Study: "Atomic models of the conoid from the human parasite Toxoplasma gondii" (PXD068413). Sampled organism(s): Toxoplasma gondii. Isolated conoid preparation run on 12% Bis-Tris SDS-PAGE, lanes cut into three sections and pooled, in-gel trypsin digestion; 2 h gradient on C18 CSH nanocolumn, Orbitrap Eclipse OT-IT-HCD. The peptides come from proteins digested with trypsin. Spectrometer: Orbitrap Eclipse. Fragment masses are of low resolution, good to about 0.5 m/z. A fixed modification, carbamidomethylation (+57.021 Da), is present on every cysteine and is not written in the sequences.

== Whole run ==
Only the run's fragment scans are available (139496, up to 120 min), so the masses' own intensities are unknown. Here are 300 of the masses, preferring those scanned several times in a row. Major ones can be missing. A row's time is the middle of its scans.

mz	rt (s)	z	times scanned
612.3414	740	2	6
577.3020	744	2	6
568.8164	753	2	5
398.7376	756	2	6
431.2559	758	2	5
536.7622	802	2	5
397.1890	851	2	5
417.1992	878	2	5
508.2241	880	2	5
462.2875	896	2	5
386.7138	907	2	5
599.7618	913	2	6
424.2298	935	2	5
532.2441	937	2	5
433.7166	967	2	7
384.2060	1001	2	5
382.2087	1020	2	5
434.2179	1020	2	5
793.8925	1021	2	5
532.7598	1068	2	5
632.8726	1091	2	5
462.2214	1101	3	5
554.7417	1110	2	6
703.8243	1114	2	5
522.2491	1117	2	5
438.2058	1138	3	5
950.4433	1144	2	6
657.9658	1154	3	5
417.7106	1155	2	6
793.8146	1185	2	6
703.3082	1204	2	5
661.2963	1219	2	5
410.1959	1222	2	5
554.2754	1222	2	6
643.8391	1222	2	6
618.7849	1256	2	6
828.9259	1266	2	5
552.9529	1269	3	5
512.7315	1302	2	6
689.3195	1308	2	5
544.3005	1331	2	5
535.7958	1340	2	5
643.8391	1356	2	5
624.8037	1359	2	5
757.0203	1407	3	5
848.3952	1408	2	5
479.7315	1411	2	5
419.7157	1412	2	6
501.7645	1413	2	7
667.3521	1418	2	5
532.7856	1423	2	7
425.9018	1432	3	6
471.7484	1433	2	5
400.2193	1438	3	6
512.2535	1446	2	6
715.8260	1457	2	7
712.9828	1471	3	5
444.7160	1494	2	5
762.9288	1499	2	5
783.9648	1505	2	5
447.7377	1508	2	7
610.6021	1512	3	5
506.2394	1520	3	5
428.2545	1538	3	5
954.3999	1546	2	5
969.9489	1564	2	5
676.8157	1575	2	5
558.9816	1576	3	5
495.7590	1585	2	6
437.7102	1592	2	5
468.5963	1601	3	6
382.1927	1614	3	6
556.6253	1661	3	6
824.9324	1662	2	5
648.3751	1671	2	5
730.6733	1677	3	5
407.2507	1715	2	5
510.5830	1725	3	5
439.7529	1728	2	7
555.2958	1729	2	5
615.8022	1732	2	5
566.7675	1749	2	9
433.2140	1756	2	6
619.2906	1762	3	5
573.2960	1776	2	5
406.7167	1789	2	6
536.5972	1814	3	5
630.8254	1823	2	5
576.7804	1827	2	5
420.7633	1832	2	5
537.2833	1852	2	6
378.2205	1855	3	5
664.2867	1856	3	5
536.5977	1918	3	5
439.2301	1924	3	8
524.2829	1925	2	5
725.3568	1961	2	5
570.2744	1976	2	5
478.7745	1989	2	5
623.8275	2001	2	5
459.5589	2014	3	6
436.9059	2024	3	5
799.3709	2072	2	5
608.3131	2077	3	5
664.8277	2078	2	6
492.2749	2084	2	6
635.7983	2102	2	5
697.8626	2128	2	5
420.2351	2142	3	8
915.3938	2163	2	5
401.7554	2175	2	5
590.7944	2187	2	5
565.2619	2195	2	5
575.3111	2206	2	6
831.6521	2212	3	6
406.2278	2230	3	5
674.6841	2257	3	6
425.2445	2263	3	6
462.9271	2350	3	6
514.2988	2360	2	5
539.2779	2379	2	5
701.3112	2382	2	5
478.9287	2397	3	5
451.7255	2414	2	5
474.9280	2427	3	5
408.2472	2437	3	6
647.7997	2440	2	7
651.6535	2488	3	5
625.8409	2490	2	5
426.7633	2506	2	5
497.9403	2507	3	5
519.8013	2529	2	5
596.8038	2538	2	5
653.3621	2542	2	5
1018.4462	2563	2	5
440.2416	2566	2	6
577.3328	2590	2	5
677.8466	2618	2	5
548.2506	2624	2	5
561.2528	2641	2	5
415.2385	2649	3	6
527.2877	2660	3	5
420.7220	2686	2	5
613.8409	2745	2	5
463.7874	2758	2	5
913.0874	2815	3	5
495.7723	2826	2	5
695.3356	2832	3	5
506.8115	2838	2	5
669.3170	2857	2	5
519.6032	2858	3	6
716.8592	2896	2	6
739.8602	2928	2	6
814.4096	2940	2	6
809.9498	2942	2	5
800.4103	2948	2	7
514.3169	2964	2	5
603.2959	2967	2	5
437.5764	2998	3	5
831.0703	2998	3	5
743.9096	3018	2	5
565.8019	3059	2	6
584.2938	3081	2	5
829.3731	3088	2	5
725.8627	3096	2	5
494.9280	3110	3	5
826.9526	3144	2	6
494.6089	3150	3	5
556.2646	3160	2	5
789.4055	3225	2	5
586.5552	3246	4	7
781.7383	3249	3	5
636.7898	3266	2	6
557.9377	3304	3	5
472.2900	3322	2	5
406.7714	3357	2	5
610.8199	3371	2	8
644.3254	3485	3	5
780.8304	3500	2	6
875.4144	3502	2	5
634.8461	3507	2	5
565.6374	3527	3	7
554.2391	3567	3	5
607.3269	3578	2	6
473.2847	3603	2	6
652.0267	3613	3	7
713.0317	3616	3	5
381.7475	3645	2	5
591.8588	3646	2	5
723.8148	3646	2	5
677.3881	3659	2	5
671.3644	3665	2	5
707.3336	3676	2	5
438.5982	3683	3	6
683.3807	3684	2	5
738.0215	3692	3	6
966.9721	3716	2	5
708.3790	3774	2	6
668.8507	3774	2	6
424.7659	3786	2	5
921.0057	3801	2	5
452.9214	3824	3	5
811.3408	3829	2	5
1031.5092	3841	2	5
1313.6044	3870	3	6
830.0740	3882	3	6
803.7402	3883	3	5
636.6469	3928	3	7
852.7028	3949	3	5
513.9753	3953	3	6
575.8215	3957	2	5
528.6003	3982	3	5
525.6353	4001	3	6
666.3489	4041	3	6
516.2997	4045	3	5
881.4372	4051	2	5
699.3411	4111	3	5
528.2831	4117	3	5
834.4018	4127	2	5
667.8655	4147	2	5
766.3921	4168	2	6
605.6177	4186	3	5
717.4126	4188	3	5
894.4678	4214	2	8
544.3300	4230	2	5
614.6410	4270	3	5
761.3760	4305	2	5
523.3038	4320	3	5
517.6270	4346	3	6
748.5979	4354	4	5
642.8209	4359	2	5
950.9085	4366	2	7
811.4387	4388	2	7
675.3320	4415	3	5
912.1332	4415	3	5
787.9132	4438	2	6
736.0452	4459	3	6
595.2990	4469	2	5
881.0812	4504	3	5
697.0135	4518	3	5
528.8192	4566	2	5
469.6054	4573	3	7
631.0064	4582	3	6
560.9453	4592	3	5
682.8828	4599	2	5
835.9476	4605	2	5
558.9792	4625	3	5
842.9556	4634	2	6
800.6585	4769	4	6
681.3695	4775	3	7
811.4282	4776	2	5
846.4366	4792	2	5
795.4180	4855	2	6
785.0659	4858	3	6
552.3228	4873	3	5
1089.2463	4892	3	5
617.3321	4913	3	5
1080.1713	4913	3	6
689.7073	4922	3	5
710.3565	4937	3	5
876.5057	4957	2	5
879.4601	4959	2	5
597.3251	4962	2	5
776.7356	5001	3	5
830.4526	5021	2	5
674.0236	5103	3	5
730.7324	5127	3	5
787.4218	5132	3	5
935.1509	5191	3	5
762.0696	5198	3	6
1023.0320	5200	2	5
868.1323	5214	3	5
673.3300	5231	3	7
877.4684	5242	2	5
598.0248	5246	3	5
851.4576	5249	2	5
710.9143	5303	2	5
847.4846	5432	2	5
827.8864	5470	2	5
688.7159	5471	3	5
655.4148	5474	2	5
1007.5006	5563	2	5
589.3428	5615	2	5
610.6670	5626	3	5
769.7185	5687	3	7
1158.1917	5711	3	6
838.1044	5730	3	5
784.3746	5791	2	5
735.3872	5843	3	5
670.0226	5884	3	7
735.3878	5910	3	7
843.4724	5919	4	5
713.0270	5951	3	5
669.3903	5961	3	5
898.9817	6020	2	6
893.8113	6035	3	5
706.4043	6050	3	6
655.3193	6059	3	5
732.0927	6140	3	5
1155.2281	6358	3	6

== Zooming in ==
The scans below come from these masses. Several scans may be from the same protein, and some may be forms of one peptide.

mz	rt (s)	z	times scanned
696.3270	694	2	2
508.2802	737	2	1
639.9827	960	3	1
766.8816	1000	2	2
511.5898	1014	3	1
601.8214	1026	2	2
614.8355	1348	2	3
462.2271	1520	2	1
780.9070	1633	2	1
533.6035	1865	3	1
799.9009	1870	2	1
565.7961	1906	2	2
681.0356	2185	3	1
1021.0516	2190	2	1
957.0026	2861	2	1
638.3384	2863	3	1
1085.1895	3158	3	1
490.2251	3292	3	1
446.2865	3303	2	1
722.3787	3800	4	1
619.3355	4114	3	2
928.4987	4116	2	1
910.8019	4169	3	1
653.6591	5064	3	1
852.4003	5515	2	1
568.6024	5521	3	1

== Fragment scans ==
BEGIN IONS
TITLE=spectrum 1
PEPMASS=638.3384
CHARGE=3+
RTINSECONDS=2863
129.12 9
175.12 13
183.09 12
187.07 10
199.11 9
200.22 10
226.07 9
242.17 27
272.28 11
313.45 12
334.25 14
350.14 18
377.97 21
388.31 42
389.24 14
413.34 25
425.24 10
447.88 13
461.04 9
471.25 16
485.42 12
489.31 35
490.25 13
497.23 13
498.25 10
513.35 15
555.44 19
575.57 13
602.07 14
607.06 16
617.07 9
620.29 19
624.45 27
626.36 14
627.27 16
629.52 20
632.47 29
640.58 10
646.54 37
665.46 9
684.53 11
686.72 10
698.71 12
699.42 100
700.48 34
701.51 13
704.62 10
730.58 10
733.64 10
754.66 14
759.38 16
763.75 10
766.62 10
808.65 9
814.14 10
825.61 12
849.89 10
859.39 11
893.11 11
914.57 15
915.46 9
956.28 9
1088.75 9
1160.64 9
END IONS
Interpretation: IQLEAAQASSSQPLTPSGK
How sure: 99%
Matched peaks: {"y(1)-H2O": 129.12, "b(2)": 242.17, "y(4)": 388.31, "y(4)+i": 389.24, "b(9)-H2O^2": 447.88, "y(5)-H2O": 471.25, "y(5)": 489.31, "y(5)+i": 490.25, "b(5)": 555.44, "b(6)": 626.36, "prec-H2O^3": 632.47, "y(7)": 699.42, "y(7)+i": 700.48, "b(15)^2": 763.75, "b(8)": 825.61, "y(9)": 914.57, "y(9)+i": 915.46, "y(11)": 1088.75}

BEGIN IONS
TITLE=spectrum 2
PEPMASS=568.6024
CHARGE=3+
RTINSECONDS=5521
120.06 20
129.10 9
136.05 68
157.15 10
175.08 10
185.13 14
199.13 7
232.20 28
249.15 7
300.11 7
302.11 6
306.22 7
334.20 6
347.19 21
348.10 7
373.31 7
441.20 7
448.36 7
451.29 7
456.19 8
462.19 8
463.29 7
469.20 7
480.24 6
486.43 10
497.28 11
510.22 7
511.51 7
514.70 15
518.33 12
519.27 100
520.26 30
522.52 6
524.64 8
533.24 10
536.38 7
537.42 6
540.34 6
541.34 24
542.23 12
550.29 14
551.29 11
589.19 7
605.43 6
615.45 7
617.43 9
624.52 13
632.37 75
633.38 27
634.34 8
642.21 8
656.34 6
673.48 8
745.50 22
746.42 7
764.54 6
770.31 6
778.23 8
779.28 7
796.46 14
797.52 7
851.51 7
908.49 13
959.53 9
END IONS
Interpretation: LADDAFYYILGDDGR
How sure: 99%
Matched peaks: {"immonium F": 120.06, "immonium Y": 136.05, "a(2) or y(1)-H2O": 157.15, "y(1)": 175.08, "b(2)": 185.13, "y(2)": 232.20, "b(3)": 300.11, "y(3)": 347.19, "y(7)^2": 373.31, "y(4)": 462.19, "b(8)^2": 480.24, "y(5)": 519.27, "y(5)+i": 520.26, "y(9)^2": 536.38, "y(6)": 632.37, "y(7)": 745.50, "y(7)+i": 746.42, "y(8)": 908.49, "b(8)": 959.53}

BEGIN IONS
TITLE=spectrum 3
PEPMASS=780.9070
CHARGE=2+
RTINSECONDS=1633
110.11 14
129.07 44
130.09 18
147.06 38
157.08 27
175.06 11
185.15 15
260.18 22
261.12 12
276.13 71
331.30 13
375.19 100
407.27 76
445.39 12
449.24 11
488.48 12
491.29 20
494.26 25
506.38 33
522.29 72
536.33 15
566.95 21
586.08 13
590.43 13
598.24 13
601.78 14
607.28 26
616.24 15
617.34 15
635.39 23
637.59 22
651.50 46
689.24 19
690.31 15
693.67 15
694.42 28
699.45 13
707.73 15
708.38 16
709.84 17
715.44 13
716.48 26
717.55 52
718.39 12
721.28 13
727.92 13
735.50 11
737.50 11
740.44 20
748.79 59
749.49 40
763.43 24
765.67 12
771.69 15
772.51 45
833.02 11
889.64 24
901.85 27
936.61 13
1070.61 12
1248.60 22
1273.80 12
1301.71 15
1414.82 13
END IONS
Interpretation: LAEDKDRLECALK
How sure: 99%
Matched peaks: {"y(1)-H2O": 129.07, "y(1)": 147.06, "a(2)": 157.08, "b(2)": 185.15, "y(2)": 260.18, "y(3)": 331.30, "y(7)^2": 445.39, "y(4)": 491.29, "y(9)^2": 566.95, "b(11)^2": 651.50, "y(6)-H2O or y(12)-H2O^2": 715.44, "prec-H2O^2": 771.69, "y(7)": 889.64, "b(9)": 1070.61, "b(11)": 1301.71, "b(12)": 1414.82}

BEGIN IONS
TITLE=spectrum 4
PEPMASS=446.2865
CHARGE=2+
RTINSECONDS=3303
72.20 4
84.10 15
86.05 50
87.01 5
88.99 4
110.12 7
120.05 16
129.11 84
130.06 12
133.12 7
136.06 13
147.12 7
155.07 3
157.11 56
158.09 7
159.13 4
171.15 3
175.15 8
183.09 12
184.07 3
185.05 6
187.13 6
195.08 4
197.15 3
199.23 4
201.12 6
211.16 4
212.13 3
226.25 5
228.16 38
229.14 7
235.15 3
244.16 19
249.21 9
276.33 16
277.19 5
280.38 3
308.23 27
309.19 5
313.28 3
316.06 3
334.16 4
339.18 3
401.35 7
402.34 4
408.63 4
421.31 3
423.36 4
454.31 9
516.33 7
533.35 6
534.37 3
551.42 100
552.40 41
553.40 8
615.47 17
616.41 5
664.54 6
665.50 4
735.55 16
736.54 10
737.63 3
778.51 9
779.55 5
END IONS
Interpretation: GVALPPLPK
How sure: 99%
Matched peaks: {"immonium V": 72.20, "immonium L/I": 86.05, "a(2)": 129.11, "y(1)": 147.12, "b(2)": 157.11, "y(2)-H2O": 226.25, "b(3)": 228.16, "y(2)": 244.16, "y(5)^2": 276.33, "a(4)": 313.28, "y(4)": 454.31, "y(5)-H2O": 533.35, "y(5)": 551.42, "y(5)+i": 552.40, "y(6)": 664.54, "y(7)": 735.55, "y(7)+i": 736.54}

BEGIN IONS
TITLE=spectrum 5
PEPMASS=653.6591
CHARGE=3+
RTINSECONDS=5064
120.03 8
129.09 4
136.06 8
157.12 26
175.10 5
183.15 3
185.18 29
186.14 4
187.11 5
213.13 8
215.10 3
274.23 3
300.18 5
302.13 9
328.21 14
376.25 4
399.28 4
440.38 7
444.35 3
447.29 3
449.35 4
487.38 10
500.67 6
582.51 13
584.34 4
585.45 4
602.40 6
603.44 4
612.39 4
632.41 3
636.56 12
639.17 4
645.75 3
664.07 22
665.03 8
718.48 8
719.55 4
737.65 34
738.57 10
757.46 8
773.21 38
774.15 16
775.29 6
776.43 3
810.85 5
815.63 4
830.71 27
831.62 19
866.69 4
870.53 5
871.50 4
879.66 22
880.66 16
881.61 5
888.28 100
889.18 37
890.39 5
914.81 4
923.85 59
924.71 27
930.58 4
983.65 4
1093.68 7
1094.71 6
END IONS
Against scan 2, this peptide measures about 255.17 Da heavier. The peaks in common include that scan's b(2), b(3) and y(1). Shifted by that mass, divided by the ion's charge: scan 2's y(2) to 487.38 (y(4) here), y(3) to 602.40 (y(5) here), y(9)^2 to 664.07 (y(11)^2 here).
Interpretation: LADDAFYYILGDDGRVR
How sure: 99%
Matched peaks: {"immonium F": 120.03, "immonium Y": 136.06, "a(2) or y(1)-H2O": 157.12, "y(1)": 175.10, "b(2)": 185.18, "y(2)": 274.23, "b(3)": 300.18, "y(5)^2": 302.13, "y(8)^2": 444.35, "y(4)": 487.38, "y(10)^2": 582.51, "y(5)": 602.40, "y(11)^2": 664.07, "y(12)^2": 737.65, "y(13)^2": 773.21, "y(14)^2": 830.71, "y(15)^2": 888.28, "y(16)^2": 923.85}

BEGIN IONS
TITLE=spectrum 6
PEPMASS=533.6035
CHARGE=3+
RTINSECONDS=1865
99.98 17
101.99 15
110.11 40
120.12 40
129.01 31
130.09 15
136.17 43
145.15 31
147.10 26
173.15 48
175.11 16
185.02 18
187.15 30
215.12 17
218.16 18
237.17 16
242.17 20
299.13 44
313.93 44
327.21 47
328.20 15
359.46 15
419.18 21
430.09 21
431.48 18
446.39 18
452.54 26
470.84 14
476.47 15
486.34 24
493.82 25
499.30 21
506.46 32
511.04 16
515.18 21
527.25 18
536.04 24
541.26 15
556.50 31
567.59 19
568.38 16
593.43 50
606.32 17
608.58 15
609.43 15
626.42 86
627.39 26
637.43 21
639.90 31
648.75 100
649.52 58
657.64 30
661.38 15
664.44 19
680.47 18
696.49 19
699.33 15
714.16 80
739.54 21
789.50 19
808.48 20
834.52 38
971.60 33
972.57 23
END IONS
Interpretation: ATLQDVHSQLCQAK
How sure: 99%
Matched peaks: {"immonium H": 110.11, "a(2)": 145.15, "y(1)": 147.10, "b(2)": 173.15, "y(2)": 218.16, "y(8)^2": 486.34, "y(4)": 506.46, "y(9)^2": 536.04, "y(10)^2": 593.43, "y(11)^2": 657.64, "y(12)^2": 714.16, "y(7)": 834.52, "y(8)": 971.60, "y(8)+i": 972.57}

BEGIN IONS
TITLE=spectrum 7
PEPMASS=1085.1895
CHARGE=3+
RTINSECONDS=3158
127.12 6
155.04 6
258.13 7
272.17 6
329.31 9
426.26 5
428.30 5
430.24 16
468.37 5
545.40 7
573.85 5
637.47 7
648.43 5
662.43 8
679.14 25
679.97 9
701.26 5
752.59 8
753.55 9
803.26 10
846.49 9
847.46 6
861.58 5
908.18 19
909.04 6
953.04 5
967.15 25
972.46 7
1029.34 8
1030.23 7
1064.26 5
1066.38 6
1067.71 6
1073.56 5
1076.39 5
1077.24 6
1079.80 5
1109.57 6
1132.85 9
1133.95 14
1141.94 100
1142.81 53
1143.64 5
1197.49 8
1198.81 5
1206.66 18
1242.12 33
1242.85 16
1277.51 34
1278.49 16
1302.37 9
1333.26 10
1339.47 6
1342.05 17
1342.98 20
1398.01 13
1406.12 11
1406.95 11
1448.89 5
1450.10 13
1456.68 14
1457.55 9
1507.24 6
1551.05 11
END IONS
Interpretation: GPSTTQEAAEPQGGQPLTFPLGKDECERPR
How sure: 99%
Matched peaks: {"a(2)": 127.12, "b(2)": 155.04, "y(2)": 272.17, "b(5)-H2O": 426.26, "y(3)": 428.30, "y(8)^2": 545.40, "y(9)^2": 573.85, "y(16)^3": 648.43, "y(11)^2": 679.14, "b(7)": 701.26, "y(12)^2": 752.59, "y(13)^2": 803.26, "y(6)": 846.49, "y(6)+i": 847.46, "y(15)^2": 908.18, "b(10)": 972.46, "y(18)^2": 1029.34, "y(29)^3": 1066.38, "y(20)-H2O^2": 1132.85, "y(20)^2": 1141.94, "b(12)": 1197.49, "y(23)^2": 1277.51, "y(24)^2": 1342.05, "y(25)^2": 1406.12, "y(26)^2": 1456.68}

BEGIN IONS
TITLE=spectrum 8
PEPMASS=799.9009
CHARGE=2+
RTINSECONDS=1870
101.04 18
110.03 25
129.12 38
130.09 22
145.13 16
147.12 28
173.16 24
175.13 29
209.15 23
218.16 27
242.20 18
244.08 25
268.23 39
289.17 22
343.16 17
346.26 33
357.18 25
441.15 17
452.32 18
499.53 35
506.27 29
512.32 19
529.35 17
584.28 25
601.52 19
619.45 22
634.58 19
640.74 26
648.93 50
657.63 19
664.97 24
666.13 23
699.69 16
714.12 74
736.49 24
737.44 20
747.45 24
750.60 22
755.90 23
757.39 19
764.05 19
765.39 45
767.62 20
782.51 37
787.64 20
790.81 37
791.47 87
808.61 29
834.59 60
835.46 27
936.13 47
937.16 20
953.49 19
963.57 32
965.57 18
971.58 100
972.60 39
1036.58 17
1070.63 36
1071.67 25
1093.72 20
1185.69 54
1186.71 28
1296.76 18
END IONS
The same neutral mass as scan 6, in a different charge state and at about the same time. The peaks in common include scan 6's b(2), y(1), y(2), y(4), y(7), y(8), y(11)^2 and y(12)^2.
Interpretation: ATLQDVHSQLCQAK
How sure: 99%
Matched peaks: {"immonium H": 110.03, "y(1)-H2O": 129.12, "a(2)": 145.13, "y(1)": 147.12, "b(2)": 173.16, "y(2)": 218.16, "b(3)-H2O": 268.23, "y(3)": 346.26, "y(4)": 506.27, "b(5)-NH3": 512.32, "b(5)": 529.35, "y(5)": 619.45, "y(11)^2": 657.63, "y(12)^2": 714.12, "y(6)": 747.45, "b(7)": 765.39, "prec-H2O^2": 790.81, "y(7)": 834.59, "y(8)-H2O": 953.49, "y(8)": 971.58, "y(8)+i": 972.60, "y(9)": 1070.63, "y(9)+i": 1071.67, "b(10)": 1093.72, "y(10)": 1185.69, "y(10)+i": 1186.71}

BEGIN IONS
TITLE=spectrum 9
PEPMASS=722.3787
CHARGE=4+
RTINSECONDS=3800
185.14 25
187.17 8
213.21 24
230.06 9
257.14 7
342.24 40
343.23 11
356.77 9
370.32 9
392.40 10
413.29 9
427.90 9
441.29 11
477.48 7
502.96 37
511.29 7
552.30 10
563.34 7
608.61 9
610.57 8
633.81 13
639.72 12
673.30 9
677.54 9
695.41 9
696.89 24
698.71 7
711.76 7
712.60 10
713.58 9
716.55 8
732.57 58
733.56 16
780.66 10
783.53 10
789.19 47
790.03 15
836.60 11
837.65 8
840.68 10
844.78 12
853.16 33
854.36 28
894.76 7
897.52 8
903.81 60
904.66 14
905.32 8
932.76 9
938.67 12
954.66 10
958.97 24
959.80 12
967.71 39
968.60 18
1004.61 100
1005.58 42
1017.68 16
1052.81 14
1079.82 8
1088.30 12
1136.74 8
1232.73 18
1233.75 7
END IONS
Interpretation: QLQTQLAAVQTQLATATAEKDESERR
How sure: 90%
Matched peaks: {"a(3)": 342.24, "b(3)": 370.32, "b(9)^2": 477.48, "b(6)-NH3": 695.41, "y(12)^2": 696.89, "b(13)^2 or b(6)": 712.60, "y(13)^2": 732.57, "b(7)": 783.53, "y(14)^2": 789.19, "y(15)^2": 853.16, "y(16)^2": 903.81, "y(17)^2": 967.71, "y(19)^2": 1052.81, "y(20)^2": 1088.30}

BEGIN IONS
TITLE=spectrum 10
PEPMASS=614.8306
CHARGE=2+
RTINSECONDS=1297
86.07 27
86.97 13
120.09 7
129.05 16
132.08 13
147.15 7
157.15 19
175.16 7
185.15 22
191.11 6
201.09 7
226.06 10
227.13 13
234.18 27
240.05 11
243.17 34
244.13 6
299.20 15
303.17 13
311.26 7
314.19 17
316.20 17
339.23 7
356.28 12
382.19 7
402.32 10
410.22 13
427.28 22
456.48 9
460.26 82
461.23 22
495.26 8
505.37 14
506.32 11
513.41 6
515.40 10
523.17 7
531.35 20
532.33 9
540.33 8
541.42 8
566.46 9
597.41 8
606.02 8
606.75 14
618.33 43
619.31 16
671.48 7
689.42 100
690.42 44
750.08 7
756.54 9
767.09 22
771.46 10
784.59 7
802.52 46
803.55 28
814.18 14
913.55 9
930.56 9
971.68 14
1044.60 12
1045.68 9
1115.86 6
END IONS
Interpretation: LANQLASAPESK
How sure: 99%
Matched peaks: {"y(1)-H2O": 129.05, "y(1)": 147.15, "a(2)": 157.15, "b(2)": 185.15, "y(2)": 234.18, "b(3)": 299.20, "b(4)-NH3": 410.22, "b(4)": 427.28, "y(4)": 460.26, "y(4)+i": 461.23, "y(5)-H2O": 513.41, "y(5)": 531.35, "y(5)+i": 532.33, "b(5)": 540.33, "prec-H2O^2": 606.02, "y(6)": 618.33, "y(6)+i": 619.31, "y(7)-H2O": 671.48, "y(7)": 689.42, "y(7)+i": 690.42, "y(8)-H2O": 784.59, "y(8)": 802.52, "y(8)+i": 803.55, "y(9)": 930.56, "y(10)": 1044.60, "y(10)+i": 1045.68}

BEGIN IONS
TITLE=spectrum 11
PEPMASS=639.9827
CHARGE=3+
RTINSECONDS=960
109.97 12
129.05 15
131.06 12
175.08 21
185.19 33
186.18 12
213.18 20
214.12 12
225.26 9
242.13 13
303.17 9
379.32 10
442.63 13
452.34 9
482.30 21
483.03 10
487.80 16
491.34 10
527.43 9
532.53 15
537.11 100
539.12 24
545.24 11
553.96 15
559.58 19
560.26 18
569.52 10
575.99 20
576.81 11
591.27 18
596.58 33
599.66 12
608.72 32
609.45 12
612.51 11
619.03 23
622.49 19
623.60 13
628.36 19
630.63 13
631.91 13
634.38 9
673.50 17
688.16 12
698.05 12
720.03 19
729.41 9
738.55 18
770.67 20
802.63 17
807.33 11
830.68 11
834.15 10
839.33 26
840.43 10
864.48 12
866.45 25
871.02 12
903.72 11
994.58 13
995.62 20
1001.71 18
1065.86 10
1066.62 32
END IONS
Interpretation: LQHTTSM[Oxidation]EATEKELQR
How sure: 99%
Matched peaks: {"immonium H": 109.97, "y(1)": 175.08, "b(2)": 242.13, "y(2)": 303.17, "b(3)": 379.32, "y(7)^2 or a(4)": 452.34, "y(8)^2": 487.80, "y(4)-H2O": 527.43, "y(4)": 545.24, "y(15)-H2O^3": 596.58, "prec-H2O^3": 634.38, "y(5)": 673.50, "y(12)^2": 720.03, "y(13)^2": 770.67, "y(6)": 802.63, "y(14)^2": 839.33, "y(7)": 903.72}

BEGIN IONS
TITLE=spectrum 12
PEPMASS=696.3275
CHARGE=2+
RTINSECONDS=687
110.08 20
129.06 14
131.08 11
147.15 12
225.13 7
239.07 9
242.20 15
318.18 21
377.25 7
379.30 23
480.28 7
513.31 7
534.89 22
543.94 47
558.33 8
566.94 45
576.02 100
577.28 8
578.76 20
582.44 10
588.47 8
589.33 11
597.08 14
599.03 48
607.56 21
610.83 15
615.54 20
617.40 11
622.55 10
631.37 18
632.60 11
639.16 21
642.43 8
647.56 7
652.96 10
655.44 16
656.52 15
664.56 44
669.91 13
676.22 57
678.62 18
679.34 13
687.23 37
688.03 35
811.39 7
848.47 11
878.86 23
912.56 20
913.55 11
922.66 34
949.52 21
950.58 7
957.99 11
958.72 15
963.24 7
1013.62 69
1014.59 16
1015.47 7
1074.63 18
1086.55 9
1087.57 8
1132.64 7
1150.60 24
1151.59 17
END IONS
Against scan 11, the neutral mass is about 526.29 Da lighter. The peaks in common include that scan's b(2) and b(3). Moved by the same mass, divided by the ion's charge: scan 11's y(5) to 147.15 (y(1) here), y(7) to 377.25 (y(3) here), y(14)^2 to 576.02 (y(10)^2 here).
Interpretation: LQHTTSM[Oxidation]EATEK
How sure: 99%
Matched peaks: {"immonium H": 110.08, "y(1)-H2O": 129.06, "y(1)": 147.15, "b(2)-NH3": 225.13, "b(2)": 242.20, "y(3)": 377.25, "b(3)": 379.30, "b(4)": 480.28, "y(10)-H2O^2": 566.94, "y(10)^2": 576.02, "y(5)": 577.28, "prec-H2O^2": 687.23, "y(7)": 811.39, "y(8)": 912.56, "y(8)+i": 913.55, "y(9)": 1013.62, "y(9)+i": 1014.59, "y(10)-H2O": 1132.64, "y(10)": 1150.60, "y(10)+i": 1151.59}

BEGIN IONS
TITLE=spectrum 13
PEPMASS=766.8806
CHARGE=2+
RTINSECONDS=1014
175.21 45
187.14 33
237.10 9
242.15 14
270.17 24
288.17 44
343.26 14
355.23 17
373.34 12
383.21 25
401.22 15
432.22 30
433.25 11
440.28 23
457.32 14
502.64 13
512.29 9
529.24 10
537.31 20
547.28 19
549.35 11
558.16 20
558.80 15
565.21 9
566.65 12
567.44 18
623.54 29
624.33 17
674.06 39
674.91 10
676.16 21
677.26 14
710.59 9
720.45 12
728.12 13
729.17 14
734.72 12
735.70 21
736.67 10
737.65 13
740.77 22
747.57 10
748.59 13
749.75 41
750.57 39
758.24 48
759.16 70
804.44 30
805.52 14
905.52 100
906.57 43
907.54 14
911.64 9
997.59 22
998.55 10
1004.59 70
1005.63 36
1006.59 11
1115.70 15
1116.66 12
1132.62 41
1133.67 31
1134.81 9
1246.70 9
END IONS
Interpretation: GETLQVTKEDQER
How sure: 99%
Matched peaks: {"y(1)": 175.21, "b(2)": 187.14, "b(3)-H2O": 270.17, "b(3)": 288.17, "a(4)": 373.34, "b(4)-H2O": 383.21, "b(4)": 401.22, "y(3)": 432.22, "y(3)+i": 433.25, "b(5)-NH3": 512.29, "b(5)": 529.24, "y(4)": 547.28, "y(10)^2": 623.54, "y(11)^2": 674.06, "prec-H2O^2": 758.24, "y(6)": 804.44, "y(6)+i": 805.52, "y(7)": 905.52, "y(7)+i": 906.57, "y(8)": 1004.59, "y(8)+i": 1005.63, "y(9)": 1132.62, "y(9)+i": 1133.67}

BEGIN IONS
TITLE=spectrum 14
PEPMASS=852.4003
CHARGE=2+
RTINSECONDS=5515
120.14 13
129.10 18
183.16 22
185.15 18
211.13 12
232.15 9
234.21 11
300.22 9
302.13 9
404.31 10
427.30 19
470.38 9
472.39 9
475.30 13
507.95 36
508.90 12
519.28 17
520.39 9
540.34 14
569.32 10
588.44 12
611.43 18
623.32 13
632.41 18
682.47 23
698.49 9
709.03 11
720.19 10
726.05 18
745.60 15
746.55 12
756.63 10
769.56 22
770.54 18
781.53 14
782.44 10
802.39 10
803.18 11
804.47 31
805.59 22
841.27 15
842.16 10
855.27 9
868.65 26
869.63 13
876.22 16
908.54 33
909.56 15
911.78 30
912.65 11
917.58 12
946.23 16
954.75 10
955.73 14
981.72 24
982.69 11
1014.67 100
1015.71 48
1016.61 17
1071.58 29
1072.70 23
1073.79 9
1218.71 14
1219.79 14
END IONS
Same neutral mass as scan 2, in a different charge state and at about the same time. The peaks in common include scan 2's b(2), b(3), y(2), y(5), y(6) and y(8).
Interpretation: LADDAFYYILGDDGR
How sure: 90%
Matched peaks: {"immonium F": 120.14, "b(2)": 185.15, "y(2)": 232.15, "b(3)": 300.22, "y(5)": 519.28, "y(6)": 632.41, "y(8)": 908.54, "y(8)+i": 909.56, "y(9)": 1071.58, "y(9)+i": 1072.70, "y(10)": 1218.71}

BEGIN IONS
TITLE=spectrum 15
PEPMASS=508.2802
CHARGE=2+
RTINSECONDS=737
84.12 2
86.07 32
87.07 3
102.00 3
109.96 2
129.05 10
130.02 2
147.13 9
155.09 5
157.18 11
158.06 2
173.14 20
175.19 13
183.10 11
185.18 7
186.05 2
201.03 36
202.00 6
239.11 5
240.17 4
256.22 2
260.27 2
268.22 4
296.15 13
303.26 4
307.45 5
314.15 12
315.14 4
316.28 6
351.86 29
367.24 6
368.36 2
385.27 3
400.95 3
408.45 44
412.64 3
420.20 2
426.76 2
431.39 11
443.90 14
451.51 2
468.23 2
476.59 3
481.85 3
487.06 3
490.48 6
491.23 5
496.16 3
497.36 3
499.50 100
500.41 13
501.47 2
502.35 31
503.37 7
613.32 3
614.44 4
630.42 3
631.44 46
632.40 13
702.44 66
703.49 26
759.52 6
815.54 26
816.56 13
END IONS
Interpretation: EALAEAQKR
How sure: 99%
Matched peaks: {"immonium L/I": 86.07, "y(1)-H2O": 157.18, "a(2)": 173.14, "y(1)": 175.19, "b(2)-H2O": 183.10, "b(2)": 201.03, "b(3)-H2O": 296.15, "y(2)": 303.26, "b(3)": 314.15, "y(5)^2": 316.28, "y(6)^2": 351.86, "b(4)-H2O": 367.24, "b(4)-H2O+i": 368.36, "b(4)": 385.27, "y(7)^2": 408.45, "y(3)": 431.39, "y(8)^2": 443.90, "prec-H2O^2": 499.50, "y(4)": 502.35, "y(4)+i": 503.37, "y(5)-H2O": 613.32, "y(5)-NH3": 614.44, "y(5)": 631.44, "y(5)+i": 632.40, "y(6)": 702.44, "y(6)+i": 703.49, "y(7)": 815.54, "y(7)+i": 816.56}

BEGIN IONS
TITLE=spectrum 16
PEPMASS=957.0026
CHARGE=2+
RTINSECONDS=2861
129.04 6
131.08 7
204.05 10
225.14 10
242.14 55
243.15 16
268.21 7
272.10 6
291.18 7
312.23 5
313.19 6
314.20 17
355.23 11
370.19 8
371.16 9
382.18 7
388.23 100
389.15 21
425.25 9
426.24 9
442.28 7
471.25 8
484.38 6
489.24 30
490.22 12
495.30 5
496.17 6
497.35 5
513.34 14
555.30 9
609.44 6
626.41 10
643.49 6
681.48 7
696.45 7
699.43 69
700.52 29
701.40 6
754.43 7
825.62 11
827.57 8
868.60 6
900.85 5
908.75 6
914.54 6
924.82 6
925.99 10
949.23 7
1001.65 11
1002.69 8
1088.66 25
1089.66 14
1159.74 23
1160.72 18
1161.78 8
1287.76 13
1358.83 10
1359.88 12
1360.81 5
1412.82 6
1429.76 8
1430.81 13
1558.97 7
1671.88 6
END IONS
The same neutral mass as scan 1, in a different charge state and at about the same time. Shared peaks include scan 1's b(5), b(6), b(8), y(4), y(5), y(7), y(9) and y(11).
Interpretation: IQLEAAQASSSQPLTPSGK
How sure: 99%
Matched peaks: {"y(1)-H2O": 129.04, "y(2)": 204.05, "b(2)-NH3": 225.14, "b(2)": 242.14, "y(3)": 291.18, "b(3)": 355.23, "y(4)-H2O": 370.19, "y(4)-NH3": 371.16, "y(4)": 388.23, "y(4)+i": 389.15, "y(5)-H2O": 471.25, "b(4)": 484.38, "y(5)": 489.24, "y(5)+i": 490.22, "b(5)": 555.30, "b(6)-NH3": 609.44, "b(6)": 626.41, "y(7)-H2O": 681.48, "y(7)": 699.43, "y(7)+i": 700.52, "b(7)": 754.43, "b(8)": 825.62, "y(8)": 827.57, "y(18)^2": 900.85, "y(9)": 914.54, "y(10)": 1001.65, "y(10)+i": 1002.69, "y(11)": 1088.66, "y(11)+i": 1089.66, "y(12)": 1159.74, "y(12)+i": 1160.72, "y(13)": 1287.76, "y(14)": 1358.83, "y(15)-NH3": 1412.82, "y(15)": 1429.76, "y(16)": 1558.97, "y(17)": 1671.88}

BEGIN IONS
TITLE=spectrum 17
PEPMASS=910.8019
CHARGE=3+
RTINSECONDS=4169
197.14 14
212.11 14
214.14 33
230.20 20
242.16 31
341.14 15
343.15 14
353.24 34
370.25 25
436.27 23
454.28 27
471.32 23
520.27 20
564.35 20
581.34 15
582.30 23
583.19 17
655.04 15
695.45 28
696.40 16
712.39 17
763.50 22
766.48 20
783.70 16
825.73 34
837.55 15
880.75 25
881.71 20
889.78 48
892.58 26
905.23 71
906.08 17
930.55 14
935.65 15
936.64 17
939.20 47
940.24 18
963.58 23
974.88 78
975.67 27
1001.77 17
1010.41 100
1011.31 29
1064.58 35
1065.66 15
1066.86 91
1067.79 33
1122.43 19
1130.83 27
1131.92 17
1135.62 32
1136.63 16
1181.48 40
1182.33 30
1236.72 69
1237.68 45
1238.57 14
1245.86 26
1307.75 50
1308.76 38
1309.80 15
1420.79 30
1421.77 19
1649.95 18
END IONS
Against scan 9, this peptide measures about 156.10 Da lighter. Recurring here: that scan's b(3) and b(7). Moved by the same mass, divided by the ion's charge: that scan's y(16)^2 to 825.73 (y(15)^2 here), y(17)^2 to 889.78 (y(16)^2 here), y(19)^2 to 974.88 (y(18)^2 here), y(20)^2 to 1010.41 (y(19)^2 here).
Interpretation: QLQTQLAAVQTQLATATAEKDESER
How sure: 99%
Matched peaks: {"a(2)": 214.14, "b(2)": 242.16, "b(3)-NH3": 353.24, "b(3)": 370.25, "b(4)-NH3": 454.28, "b(4)": 471.32, "y(4)": 520.27, "b(5)-H2O": 581.34, "b(5)-NH3": 582.30, "b(6)-NH3": 695.45, "b(6)-NH3+i": 696.40, "b(6) or b(13)^2": 712.39, "y(6)": 763.50, "b(7)": 783.70, "y(15)^2": 825.73, "b(8)-NH3": 837.55, "y(16)-H2O^2": 880.75, "y(16)^2": 889.78, "y(7)": 892.58, "prec-H2O^3": 905.23, "b(9)-H2O": 935.65, "b(9)-NH3": 936.64, "y(17)^2": 939.20, "y(8)": 963.58, "y(18)^2": 974.88, "y(19)^2": 1010.41, "y(9)": 1064.58, "y(9)+i": 1065.66, "y(20)^2": 1066.86, "y(21)^2": 1130.83, "y(10)": 1135.62, "y(10)+i": 1136.63, "y(22)^2": 1181.48, "y(11)": 1236.72, "y(11)+i": 1237.68, "y(12)": 1307.75, "y(12)+i": 1308.76, "y(13)": 1420.79, "y(13)+i": 1421.77, "y(15)": 1649.95}

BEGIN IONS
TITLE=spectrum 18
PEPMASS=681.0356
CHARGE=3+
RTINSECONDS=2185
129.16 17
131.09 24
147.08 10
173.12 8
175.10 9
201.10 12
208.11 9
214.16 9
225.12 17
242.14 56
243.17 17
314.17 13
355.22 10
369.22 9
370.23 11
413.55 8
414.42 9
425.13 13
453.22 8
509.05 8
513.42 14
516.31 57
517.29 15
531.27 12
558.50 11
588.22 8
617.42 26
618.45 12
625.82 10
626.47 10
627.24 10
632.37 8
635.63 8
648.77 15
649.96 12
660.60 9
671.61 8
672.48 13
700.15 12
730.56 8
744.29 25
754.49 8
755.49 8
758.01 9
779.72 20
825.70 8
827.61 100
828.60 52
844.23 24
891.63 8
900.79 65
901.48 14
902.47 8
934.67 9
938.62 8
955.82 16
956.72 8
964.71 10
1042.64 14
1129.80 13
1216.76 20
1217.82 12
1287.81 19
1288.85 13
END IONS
Against scan 1, the neutral mass is about 128.09 Da heavier. Recurring here: scan 1's b(2), b(6) and b(8). Moved by the same mass: scan 1's y(4) to 516.31 (y(5) here), y(5) to 617.42 (y(6) here), y(7) to 827.61 (y(8) here), y(9) to 1042.64 (y(10) here), y(11) to 1216.76 (y(12) here).
Interpretation: IQLEAAQASSSQPLTPSGKK
How sure: 99%
Matched peaks: {"y(1)-H2O": 129.16, "y(1)": 147.08, "a(2)": 214.16, "b(2)": 242.14, "b(3)": 355.22, "y(8)^2": 414.42, "y(5)": 516.31, "y(5)+i": 517.29, "y(6)": 617.42, "y(6)+i": 618.45, "b(6)": 626.47, "y(13)-H2O^2": 635.63, "y(7)": 730.56, "y(15)^2": 744.29, "b(7)": 754.49, "y(16)^2": 779.72, "b(8)": 825.70, "y(8)": 827.61, "y(8)+i": 828.60, "y(17)^2": 844.23, "y(18)-H2O^2": 891.63, "y(18)^2": 900.79, "y(9)-NH3": 938.62, "y(9) or y(19)-H2O^2": 955.82, "y(19)^2": 964.71, "y(10)": 1042.64, "y(11)": 1129.80, "y(12)": 1216.76, "y(12)+i": 1217.82, "y(13)": 1287.81, "y(13)+i": 1288.85}

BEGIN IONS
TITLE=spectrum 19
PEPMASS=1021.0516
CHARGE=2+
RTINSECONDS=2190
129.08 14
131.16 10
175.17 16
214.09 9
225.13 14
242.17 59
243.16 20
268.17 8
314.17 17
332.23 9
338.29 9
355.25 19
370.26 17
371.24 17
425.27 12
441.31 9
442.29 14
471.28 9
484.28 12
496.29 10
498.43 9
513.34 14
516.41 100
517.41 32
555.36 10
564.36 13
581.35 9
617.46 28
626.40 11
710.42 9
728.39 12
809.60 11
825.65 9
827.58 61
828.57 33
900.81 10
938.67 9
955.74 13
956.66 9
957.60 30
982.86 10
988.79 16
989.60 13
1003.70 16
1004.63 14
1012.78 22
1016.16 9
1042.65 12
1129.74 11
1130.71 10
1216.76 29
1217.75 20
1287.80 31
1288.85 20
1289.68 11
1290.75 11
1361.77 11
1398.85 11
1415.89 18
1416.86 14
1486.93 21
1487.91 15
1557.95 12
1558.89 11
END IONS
Same neutral mass as scan 18, in a different charge state and at about the same time. Shared peaks include that scan's y(5), y(6), y(8), y(10), y(11), y(12), y(13) and y(18)^2.
Interpretation: IQLEAAQASSSQPLTPSGKK
How sure: 99%
Matched peaks: {"b(2)-NH3": 225.13, "b(2)": 242.17, "y(3)": 332.23, "b(3)-NH3": 338.29, "b(3)": 355.25, "b(4)": 484.28, "y(5)-H2O": 498.43, "y(5)": 516.41, "y(5)+i": 517.41, "b(5)": 555.36, "y(6)": 617.46, "b(6)": 626.40, "y(8)-H2O": 809.60, "b(8)": 825.65, "y(8)": 827.58, "y(8)+i": 828.57, "y(18)^2": 900.81, "y(9)-NH3": 938.67, "y(9)": 955.74, "y(9)+i": 956.66, "y(10)": 1042.65, "y(11)": 1129.74, "y(11)+i": 1130.71, "y(12)": 1216.76, "y(12)+i": 1217.75, "y(13)": 1287.80, "y(13)+i": 1288.85, "y(14)-NH3": 1398.85, "y(14)": 1415.89, "y(14)+i": 1416.86, "y(15)": 1486.93, "y(15)+i": 1487.91, "y(16)": 1557.95, "y(16)+i": 1558.89}

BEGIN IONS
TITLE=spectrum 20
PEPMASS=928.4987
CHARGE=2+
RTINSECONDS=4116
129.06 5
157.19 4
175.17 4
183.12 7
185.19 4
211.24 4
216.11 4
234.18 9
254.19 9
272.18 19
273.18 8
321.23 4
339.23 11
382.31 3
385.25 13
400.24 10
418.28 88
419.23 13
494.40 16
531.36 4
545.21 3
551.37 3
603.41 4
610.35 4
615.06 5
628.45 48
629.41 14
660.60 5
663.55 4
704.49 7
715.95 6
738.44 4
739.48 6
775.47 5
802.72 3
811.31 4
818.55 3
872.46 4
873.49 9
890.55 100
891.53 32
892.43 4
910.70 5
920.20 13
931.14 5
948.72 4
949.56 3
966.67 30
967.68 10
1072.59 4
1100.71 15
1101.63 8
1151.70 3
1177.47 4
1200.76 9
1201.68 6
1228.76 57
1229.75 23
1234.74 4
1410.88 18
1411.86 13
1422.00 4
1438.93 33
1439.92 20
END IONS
Interpretation: RLDFATADPLQPLPSSK
How sure: 99%
Matched peaks: {"y(2)": 234.18, "y(3)": 321.23, "b(3)": 385.25, "y(4)-H2O": 400.24, "y(4)": 418.28, "y(4)+i": 419.23, "b(9)^2": 494.40, "y(5)": 531.36, "b(5)": 603.41, "y(6)": 628.45, "y(6)+i": 629.41, "b(6)": 704.49, "y(7)-H2O": 738.44, "y(7)-NH3": 739.48, "b(7)": 775.47, "b(8)-H2O": 872.46, "b(8)-NH3": 873.49, "b(8)": 890.55, "b(8)+i": 891.53, "y(9)-H2O": 948.72, "y(9)": 966.67, "y(9)+i": 967.68, "a(10)": 1072.59, "b(10)": 1100.71, "b(10)+i": 1101.63, "a(11)": 1200.76, "b(11)": 1228.76, "b(11)+i": 1229.75, "a(13)": 1410.88, "b(13)": 1438.93, "b(13)+i": 1439.92}

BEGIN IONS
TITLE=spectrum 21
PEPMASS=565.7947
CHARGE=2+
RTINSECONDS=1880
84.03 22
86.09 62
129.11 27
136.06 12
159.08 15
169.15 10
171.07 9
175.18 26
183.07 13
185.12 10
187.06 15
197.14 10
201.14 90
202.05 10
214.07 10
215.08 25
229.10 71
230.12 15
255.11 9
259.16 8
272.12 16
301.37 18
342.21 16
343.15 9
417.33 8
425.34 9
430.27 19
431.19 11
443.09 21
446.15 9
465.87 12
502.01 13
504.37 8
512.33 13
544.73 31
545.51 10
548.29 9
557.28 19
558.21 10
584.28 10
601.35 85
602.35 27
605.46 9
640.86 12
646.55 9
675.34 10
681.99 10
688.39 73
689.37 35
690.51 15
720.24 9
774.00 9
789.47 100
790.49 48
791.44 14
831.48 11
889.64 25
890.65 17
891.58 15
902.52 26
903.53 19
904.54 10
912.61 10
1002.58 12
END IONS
Interpretation: DLLTSPSGANR
How sure: 99%
Matched peaks: {"immonium L/I": 86.09, "y(1)": 175.18, "a(2)": 201.14, "b(2)": 229.10, "y(6)^2": 301.37, "b(3)": 342.21, "y(4)": 417.33, "b(4)-H2O": 425.34, "y(5)": 504.37, "b(5)-H2O": 512.33, "y(6)-NH3": 584.28, "y(6)": 601.35, "y(6)+i": 602.35, "y(7)": 688.39, "y(7)+i": 689.37, "y(8)": 789.47, "y(8)+i": 790.49, "y(9)": 902.52, "y(9)+i": 903.53}

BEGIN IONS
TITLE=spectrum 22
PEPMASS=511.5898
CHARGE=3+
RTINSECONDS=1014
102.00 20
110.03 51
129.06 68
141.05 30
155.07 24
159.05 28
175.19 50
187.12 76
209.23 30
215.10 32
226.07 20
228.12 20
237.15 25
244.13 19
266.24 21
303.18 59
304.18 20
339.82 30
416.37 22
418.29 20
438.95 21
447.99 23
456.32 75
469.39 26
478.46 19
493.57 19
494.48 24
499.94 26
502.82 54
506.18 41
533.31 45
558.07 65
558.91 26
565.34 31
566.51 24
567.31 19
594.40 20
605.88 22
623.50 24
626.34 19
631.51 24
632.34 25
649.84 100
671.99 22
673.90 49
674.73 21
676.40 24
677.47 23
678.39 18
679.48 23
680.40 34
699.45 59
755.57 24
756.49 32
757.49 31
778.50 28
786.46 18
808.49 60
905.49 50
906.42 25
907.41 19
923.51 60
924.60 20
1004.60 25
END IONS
The same neutral mass as scan 13, in a different charge state and at about the same time. Shared peaks include scan 13's b(2), y(1), y(7), y(8), y(10)^2 and y(11)^2.
Interpretation: GETLQVTKEDQER
How sure: 99%
Matched peaks: {"a(2)": 159.05, "y(1)": 175.19, "b(2)": 187.12, "y(8)^2": 502.82, "y(10)^2": 623.50, "y(11)^2": 673.90, "y(5)": 676.40, "y(7)": 905.49, "y(7)+i": 906.42, "y(8)": 1004.60}

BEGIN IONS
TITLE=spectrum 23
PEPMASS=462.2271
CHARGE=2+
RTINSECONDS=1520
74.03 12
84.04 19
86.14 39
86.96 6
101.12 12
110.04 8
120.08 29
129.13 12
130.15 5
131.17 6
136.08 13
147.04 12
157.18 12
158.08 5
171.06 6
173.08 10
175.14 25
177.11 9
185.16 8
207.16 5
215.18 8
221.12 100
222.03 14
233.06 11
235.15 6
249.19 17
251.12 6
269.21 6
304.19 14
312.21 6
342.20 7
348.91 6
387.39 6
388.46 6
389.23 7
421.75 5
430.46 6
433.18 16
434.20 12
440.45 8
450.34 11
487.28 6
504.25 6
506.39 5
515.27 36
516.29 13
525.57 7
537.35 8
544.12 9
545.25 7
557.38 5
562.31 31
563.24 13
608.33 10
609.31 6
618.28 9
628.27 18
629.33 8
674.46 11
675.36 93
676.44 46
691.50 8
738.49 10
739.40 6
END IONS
Interpretation: TFLEEER
How sure: 99%
Matched peaks: {"a(1)": 74.03, "immonium L/I": 86.14, "immonium F": 120.08, "y(1)-H2O": 157.18, "y(1)": 175.14, "a(2)": 221.12, "b(2)": 249.19, "y(2)": 304.19, "y(3)": 433.18, "y(4)": 562.31, "y(4)+i": 563.24, "y(5)": 675.36, "y(5)+i": 676.44}

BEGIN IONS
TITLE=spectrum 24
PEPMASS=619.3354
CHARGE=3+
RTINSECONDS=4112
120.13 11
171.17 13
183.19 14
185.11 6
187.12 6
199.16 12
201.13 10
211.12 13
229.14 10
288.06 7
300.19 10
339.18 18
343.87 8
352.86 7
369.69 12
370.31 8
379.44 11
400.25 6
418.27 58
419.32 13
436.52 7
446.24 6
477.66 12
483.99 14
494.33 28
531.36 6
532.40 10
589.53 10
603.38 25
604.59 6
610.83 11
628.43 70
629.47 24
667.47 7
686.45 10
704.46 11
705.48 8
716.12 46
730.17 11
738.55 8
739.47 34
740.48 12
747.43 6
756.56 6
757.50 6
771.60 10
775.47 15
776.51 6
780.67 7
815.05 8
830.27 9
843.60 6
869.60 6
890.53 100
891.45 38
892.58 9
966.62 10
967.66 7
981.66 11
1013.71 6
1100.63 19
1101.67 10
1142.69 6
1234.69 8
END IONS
Same neutral mass as scan 20, at another charge and at about the same time. The peaks in common include that scan's b(7), b(8), b(9)^2, b(10), y(4), y(5), y(6) and y(9).
Interpretation: RLDFATADPLQPLPSSK
How sure: 99%
Matched peaks: {"immonium F": 120.13, "b(6)^2": 352.86, "y(4)-H2O": 400.25, "y(4)": 418.27, "y(4)+i": 419.32, "y(9)^2": 483.99, "b(9)^2": 494.33, "y(5)": 531.36, "b(4) or y(10)-H2O^2": 532.40, "b(5)": 603.38, "y(6)": 628.43, "y(6)+i": 629.47, "b(6)-H2O": 686.45, "b(6)": 704.46, "y(7)-H2O": 738.55, "y(7)-NH3": 739.47, "y(7)-NH3+i": 740.48, "a(7)": 747.43, "y(7)": 756.56, "b(7)": 775.47, "b(7)+i": 776.51, "y(8)": 869.60, "b(8)": 890.53, "b(8)+i": 891.45, "y(9)": 966.62, "y(9)+i": 967.66, "b(10)": 1100.63, "b(10)+i": 1101.67}

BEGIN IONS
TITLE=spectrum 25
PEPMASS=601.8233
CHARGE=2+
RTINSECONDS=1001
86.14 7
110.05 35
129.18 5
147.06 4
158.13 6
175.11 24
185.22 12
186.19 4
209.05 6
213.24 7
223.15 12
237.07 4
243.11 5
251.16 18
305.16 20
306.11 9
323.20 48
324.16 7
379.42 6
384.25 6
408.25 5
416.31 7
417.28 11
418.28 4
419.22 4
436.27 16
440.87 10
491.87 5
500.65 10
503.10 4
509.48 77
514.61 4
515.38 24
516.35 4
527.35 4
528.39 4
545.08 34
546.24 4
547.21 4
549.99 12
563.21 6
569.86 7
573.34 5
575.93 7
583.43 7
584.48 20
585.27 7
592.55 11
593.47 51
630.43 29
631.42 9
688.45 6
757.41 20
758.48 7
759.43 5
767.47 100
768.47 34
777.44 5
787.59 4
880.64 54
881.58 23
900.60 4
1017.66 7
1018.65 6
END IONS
Interpretation: NAHLHDVLQR
How sure: 99%
Matched peaks: {"immonium L/I": 86.14, "immonium H": 110.05, "y(1)": 175.11, "b(3)-H2O": 305.16, "b(3)": 323.20, "y(6)^2": 384.25, "a(4)": 408.25, "y(3)": 416.31, "b(4)": 436.27, "y(7)^2": 440.87, "y(8)^2": 509.48, "y(4)": 515.38, "y(4)+i": 516.35, "y(9)^2": 545.08, "b(5)": 573.34, "y(5)": 630.43, "y(5)+i": 631.42, "b(6)": 688.45, "y(6)": 767.47, "y(6)+i": 768.47, "y(7)": 880.64, "y(7)+i": 881.58, "b(8)": 900.60, "y(8)": 1017.66}

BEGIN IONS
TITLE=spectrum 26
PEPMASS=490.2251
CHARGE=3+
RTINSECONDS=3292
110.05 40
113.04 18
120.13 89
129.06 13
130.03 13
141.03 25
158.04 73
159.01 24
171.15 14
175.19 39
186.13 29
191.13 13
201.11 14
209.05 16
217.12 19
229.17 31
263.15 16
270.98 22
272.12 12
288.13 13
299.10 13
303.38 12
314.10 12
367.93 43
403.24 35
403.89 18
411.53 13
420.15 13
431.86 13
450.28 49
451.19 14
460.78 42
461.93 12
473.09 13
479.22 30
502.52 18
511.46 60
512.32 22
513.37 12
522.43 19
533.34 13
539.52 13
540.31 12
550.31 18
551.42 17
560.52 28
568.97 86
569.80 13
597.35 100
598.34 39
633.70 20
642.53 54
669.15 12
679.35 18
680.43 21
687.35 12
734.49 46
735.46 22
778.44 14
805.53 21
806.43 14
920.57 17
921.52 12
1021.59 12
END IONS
Interpretation: NAFDTDAHFFQR
How sure: 99%
Matched peaks: {"immonium H": 110.05, "immonium F": 120.13, "y(1)": 175.19, "b(2)": 186.13, "y(2)": 303.38, "y(5)^2 or b(7)^2": 367.93, "y(6)^2": 403.24, "y(3)": 450.28, "y(3)+i": 451.19, "y(7)^2": 460.78, "y(8)^2": 511.46, "y(9)^2": 568.97, "y(4)": 597.35, "y(4)+i": 598.34, "y(10)^2": 642.53, "y(5)": 734.49, "y(5)+i": 735.46, "y(6)": 805.53, "y(7)": 920.57, "y(7)+i": 921.52, "y(8)": 1021.59}

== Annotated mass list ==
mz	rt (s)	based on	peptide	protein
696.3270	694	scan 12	LQHTTSM[Oxidation]EATEK	Uncharacterized protein (A0A7J6JYM8)
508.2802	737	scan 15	EALAEAQKR	Uncharacterized protein (A0A7J6JYM8)
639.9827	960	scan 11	LQHTTSM[Oxidation]EATEKELQR	Uncharacterized protein (A0A7J6JYM8)
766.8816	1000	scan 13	GETLQVTKEDQER	Uncharacterized protein (A0A7J6JYM8)
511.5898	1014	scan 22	GETLQVTKEDQER	Uncharacterized protein (A0A7J6JYM8)
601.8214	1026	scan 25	NAHLHDVLQR	Uncharacterized protein (A0A7J6JYM8)
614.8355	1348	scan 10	LANQLASAPESK	Uncharacterized protein (A0A7J6JYM8)
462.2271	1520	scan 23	TFLEEER	Uncharacterized protein (A0A7J6JYM8)
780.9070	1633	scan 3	LAEDKDRLECALK	Uncharacterized protein (A0A7J6JYM8)
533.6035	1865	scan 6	ATLQDVHSQLCQAK	Uncharacterized protein (A0A7J6JYM8)
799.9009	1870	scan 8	ATLQDVHSQLCQAK	Uncharacterized protein (A0A7J6JYM8)
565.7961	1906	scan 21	DLLTSPSGANR	Uncharacterized protein (A0A7J6JYM8)
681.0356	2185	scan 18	IQLEAAQASSSQPLTPSGKK	Uncharacterized protein (A0A7J6JYM8)
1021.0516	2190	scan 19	IQLEAAQASSSQPLTPSGKK	Uncharacterized protein (A0A7J6JYM8)
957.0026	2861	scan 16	IQLEAAQASSSQPLTPSGK	Uncharacterized protein (A0A7J6JYM8)
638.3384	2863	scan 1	IQLEAAQASSSQPLTPSGK	Uncharacterized protein (A0A7J6JYM8)
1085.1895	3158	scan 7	GPSTTQEAAEPQGGQPLTFPLGKDECERPR	Uncharacterized protein (A0A7J6JYM8)
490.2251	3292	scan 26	NAFDTDAHFFQR	Uncharacterized protein (A0A7J6JYM8)
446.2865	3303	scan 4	GVALPPLPK	Uncharacterized protein (A0A7J6JYM8)
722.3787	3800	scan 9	QLQTQLAAVQTQLATATAEKDESERR	Uncharacterized protein (A0A7J6JYM8)
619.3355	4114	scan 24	RLDFATADPLQPLPSSK	Uncharacterized protein (A0A7J6JYM8)
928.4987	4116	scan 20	RLDFATADPLQPLPSSK	Uncharacterized protein (A0A7J6JYM8)
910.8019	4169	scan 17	QLQTQLAAVQTQLATATAEKDESER	Uncharacterized protein (A0A7J6JYM8)
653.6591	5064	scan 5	LADDAFYYILGDDGRVR	Uncharacterized protein (A0A7J6JYM8)
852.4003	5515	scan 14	LADDAFYYILGDDGR	Uncharacterized protein (A0A7J6JYM8)
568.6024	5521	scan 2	LADDAFYYILGDDGR	Uncharacterized protein (A0A7J6JYM8)

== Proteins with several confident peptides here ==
- Scans 1, 2, 3, 4, 5, 6, 7, 8, 9, 10, 11, 12, 13, 14, 15, 16, 17, 18, 19, 20, 21, 22, 23, 24, 25 and 26: 20 peptides of Uncharacterized protein (TGRH88_052640, A0A7J6JYM8). These scans cover residues 353-372, 387-412, 434-446, 471-479, 516-541, 544-557, 593-601, 662-689, 703-732, 735-746, 749-760, 860-876, 895-907 and 914-920 of its 1381 residues.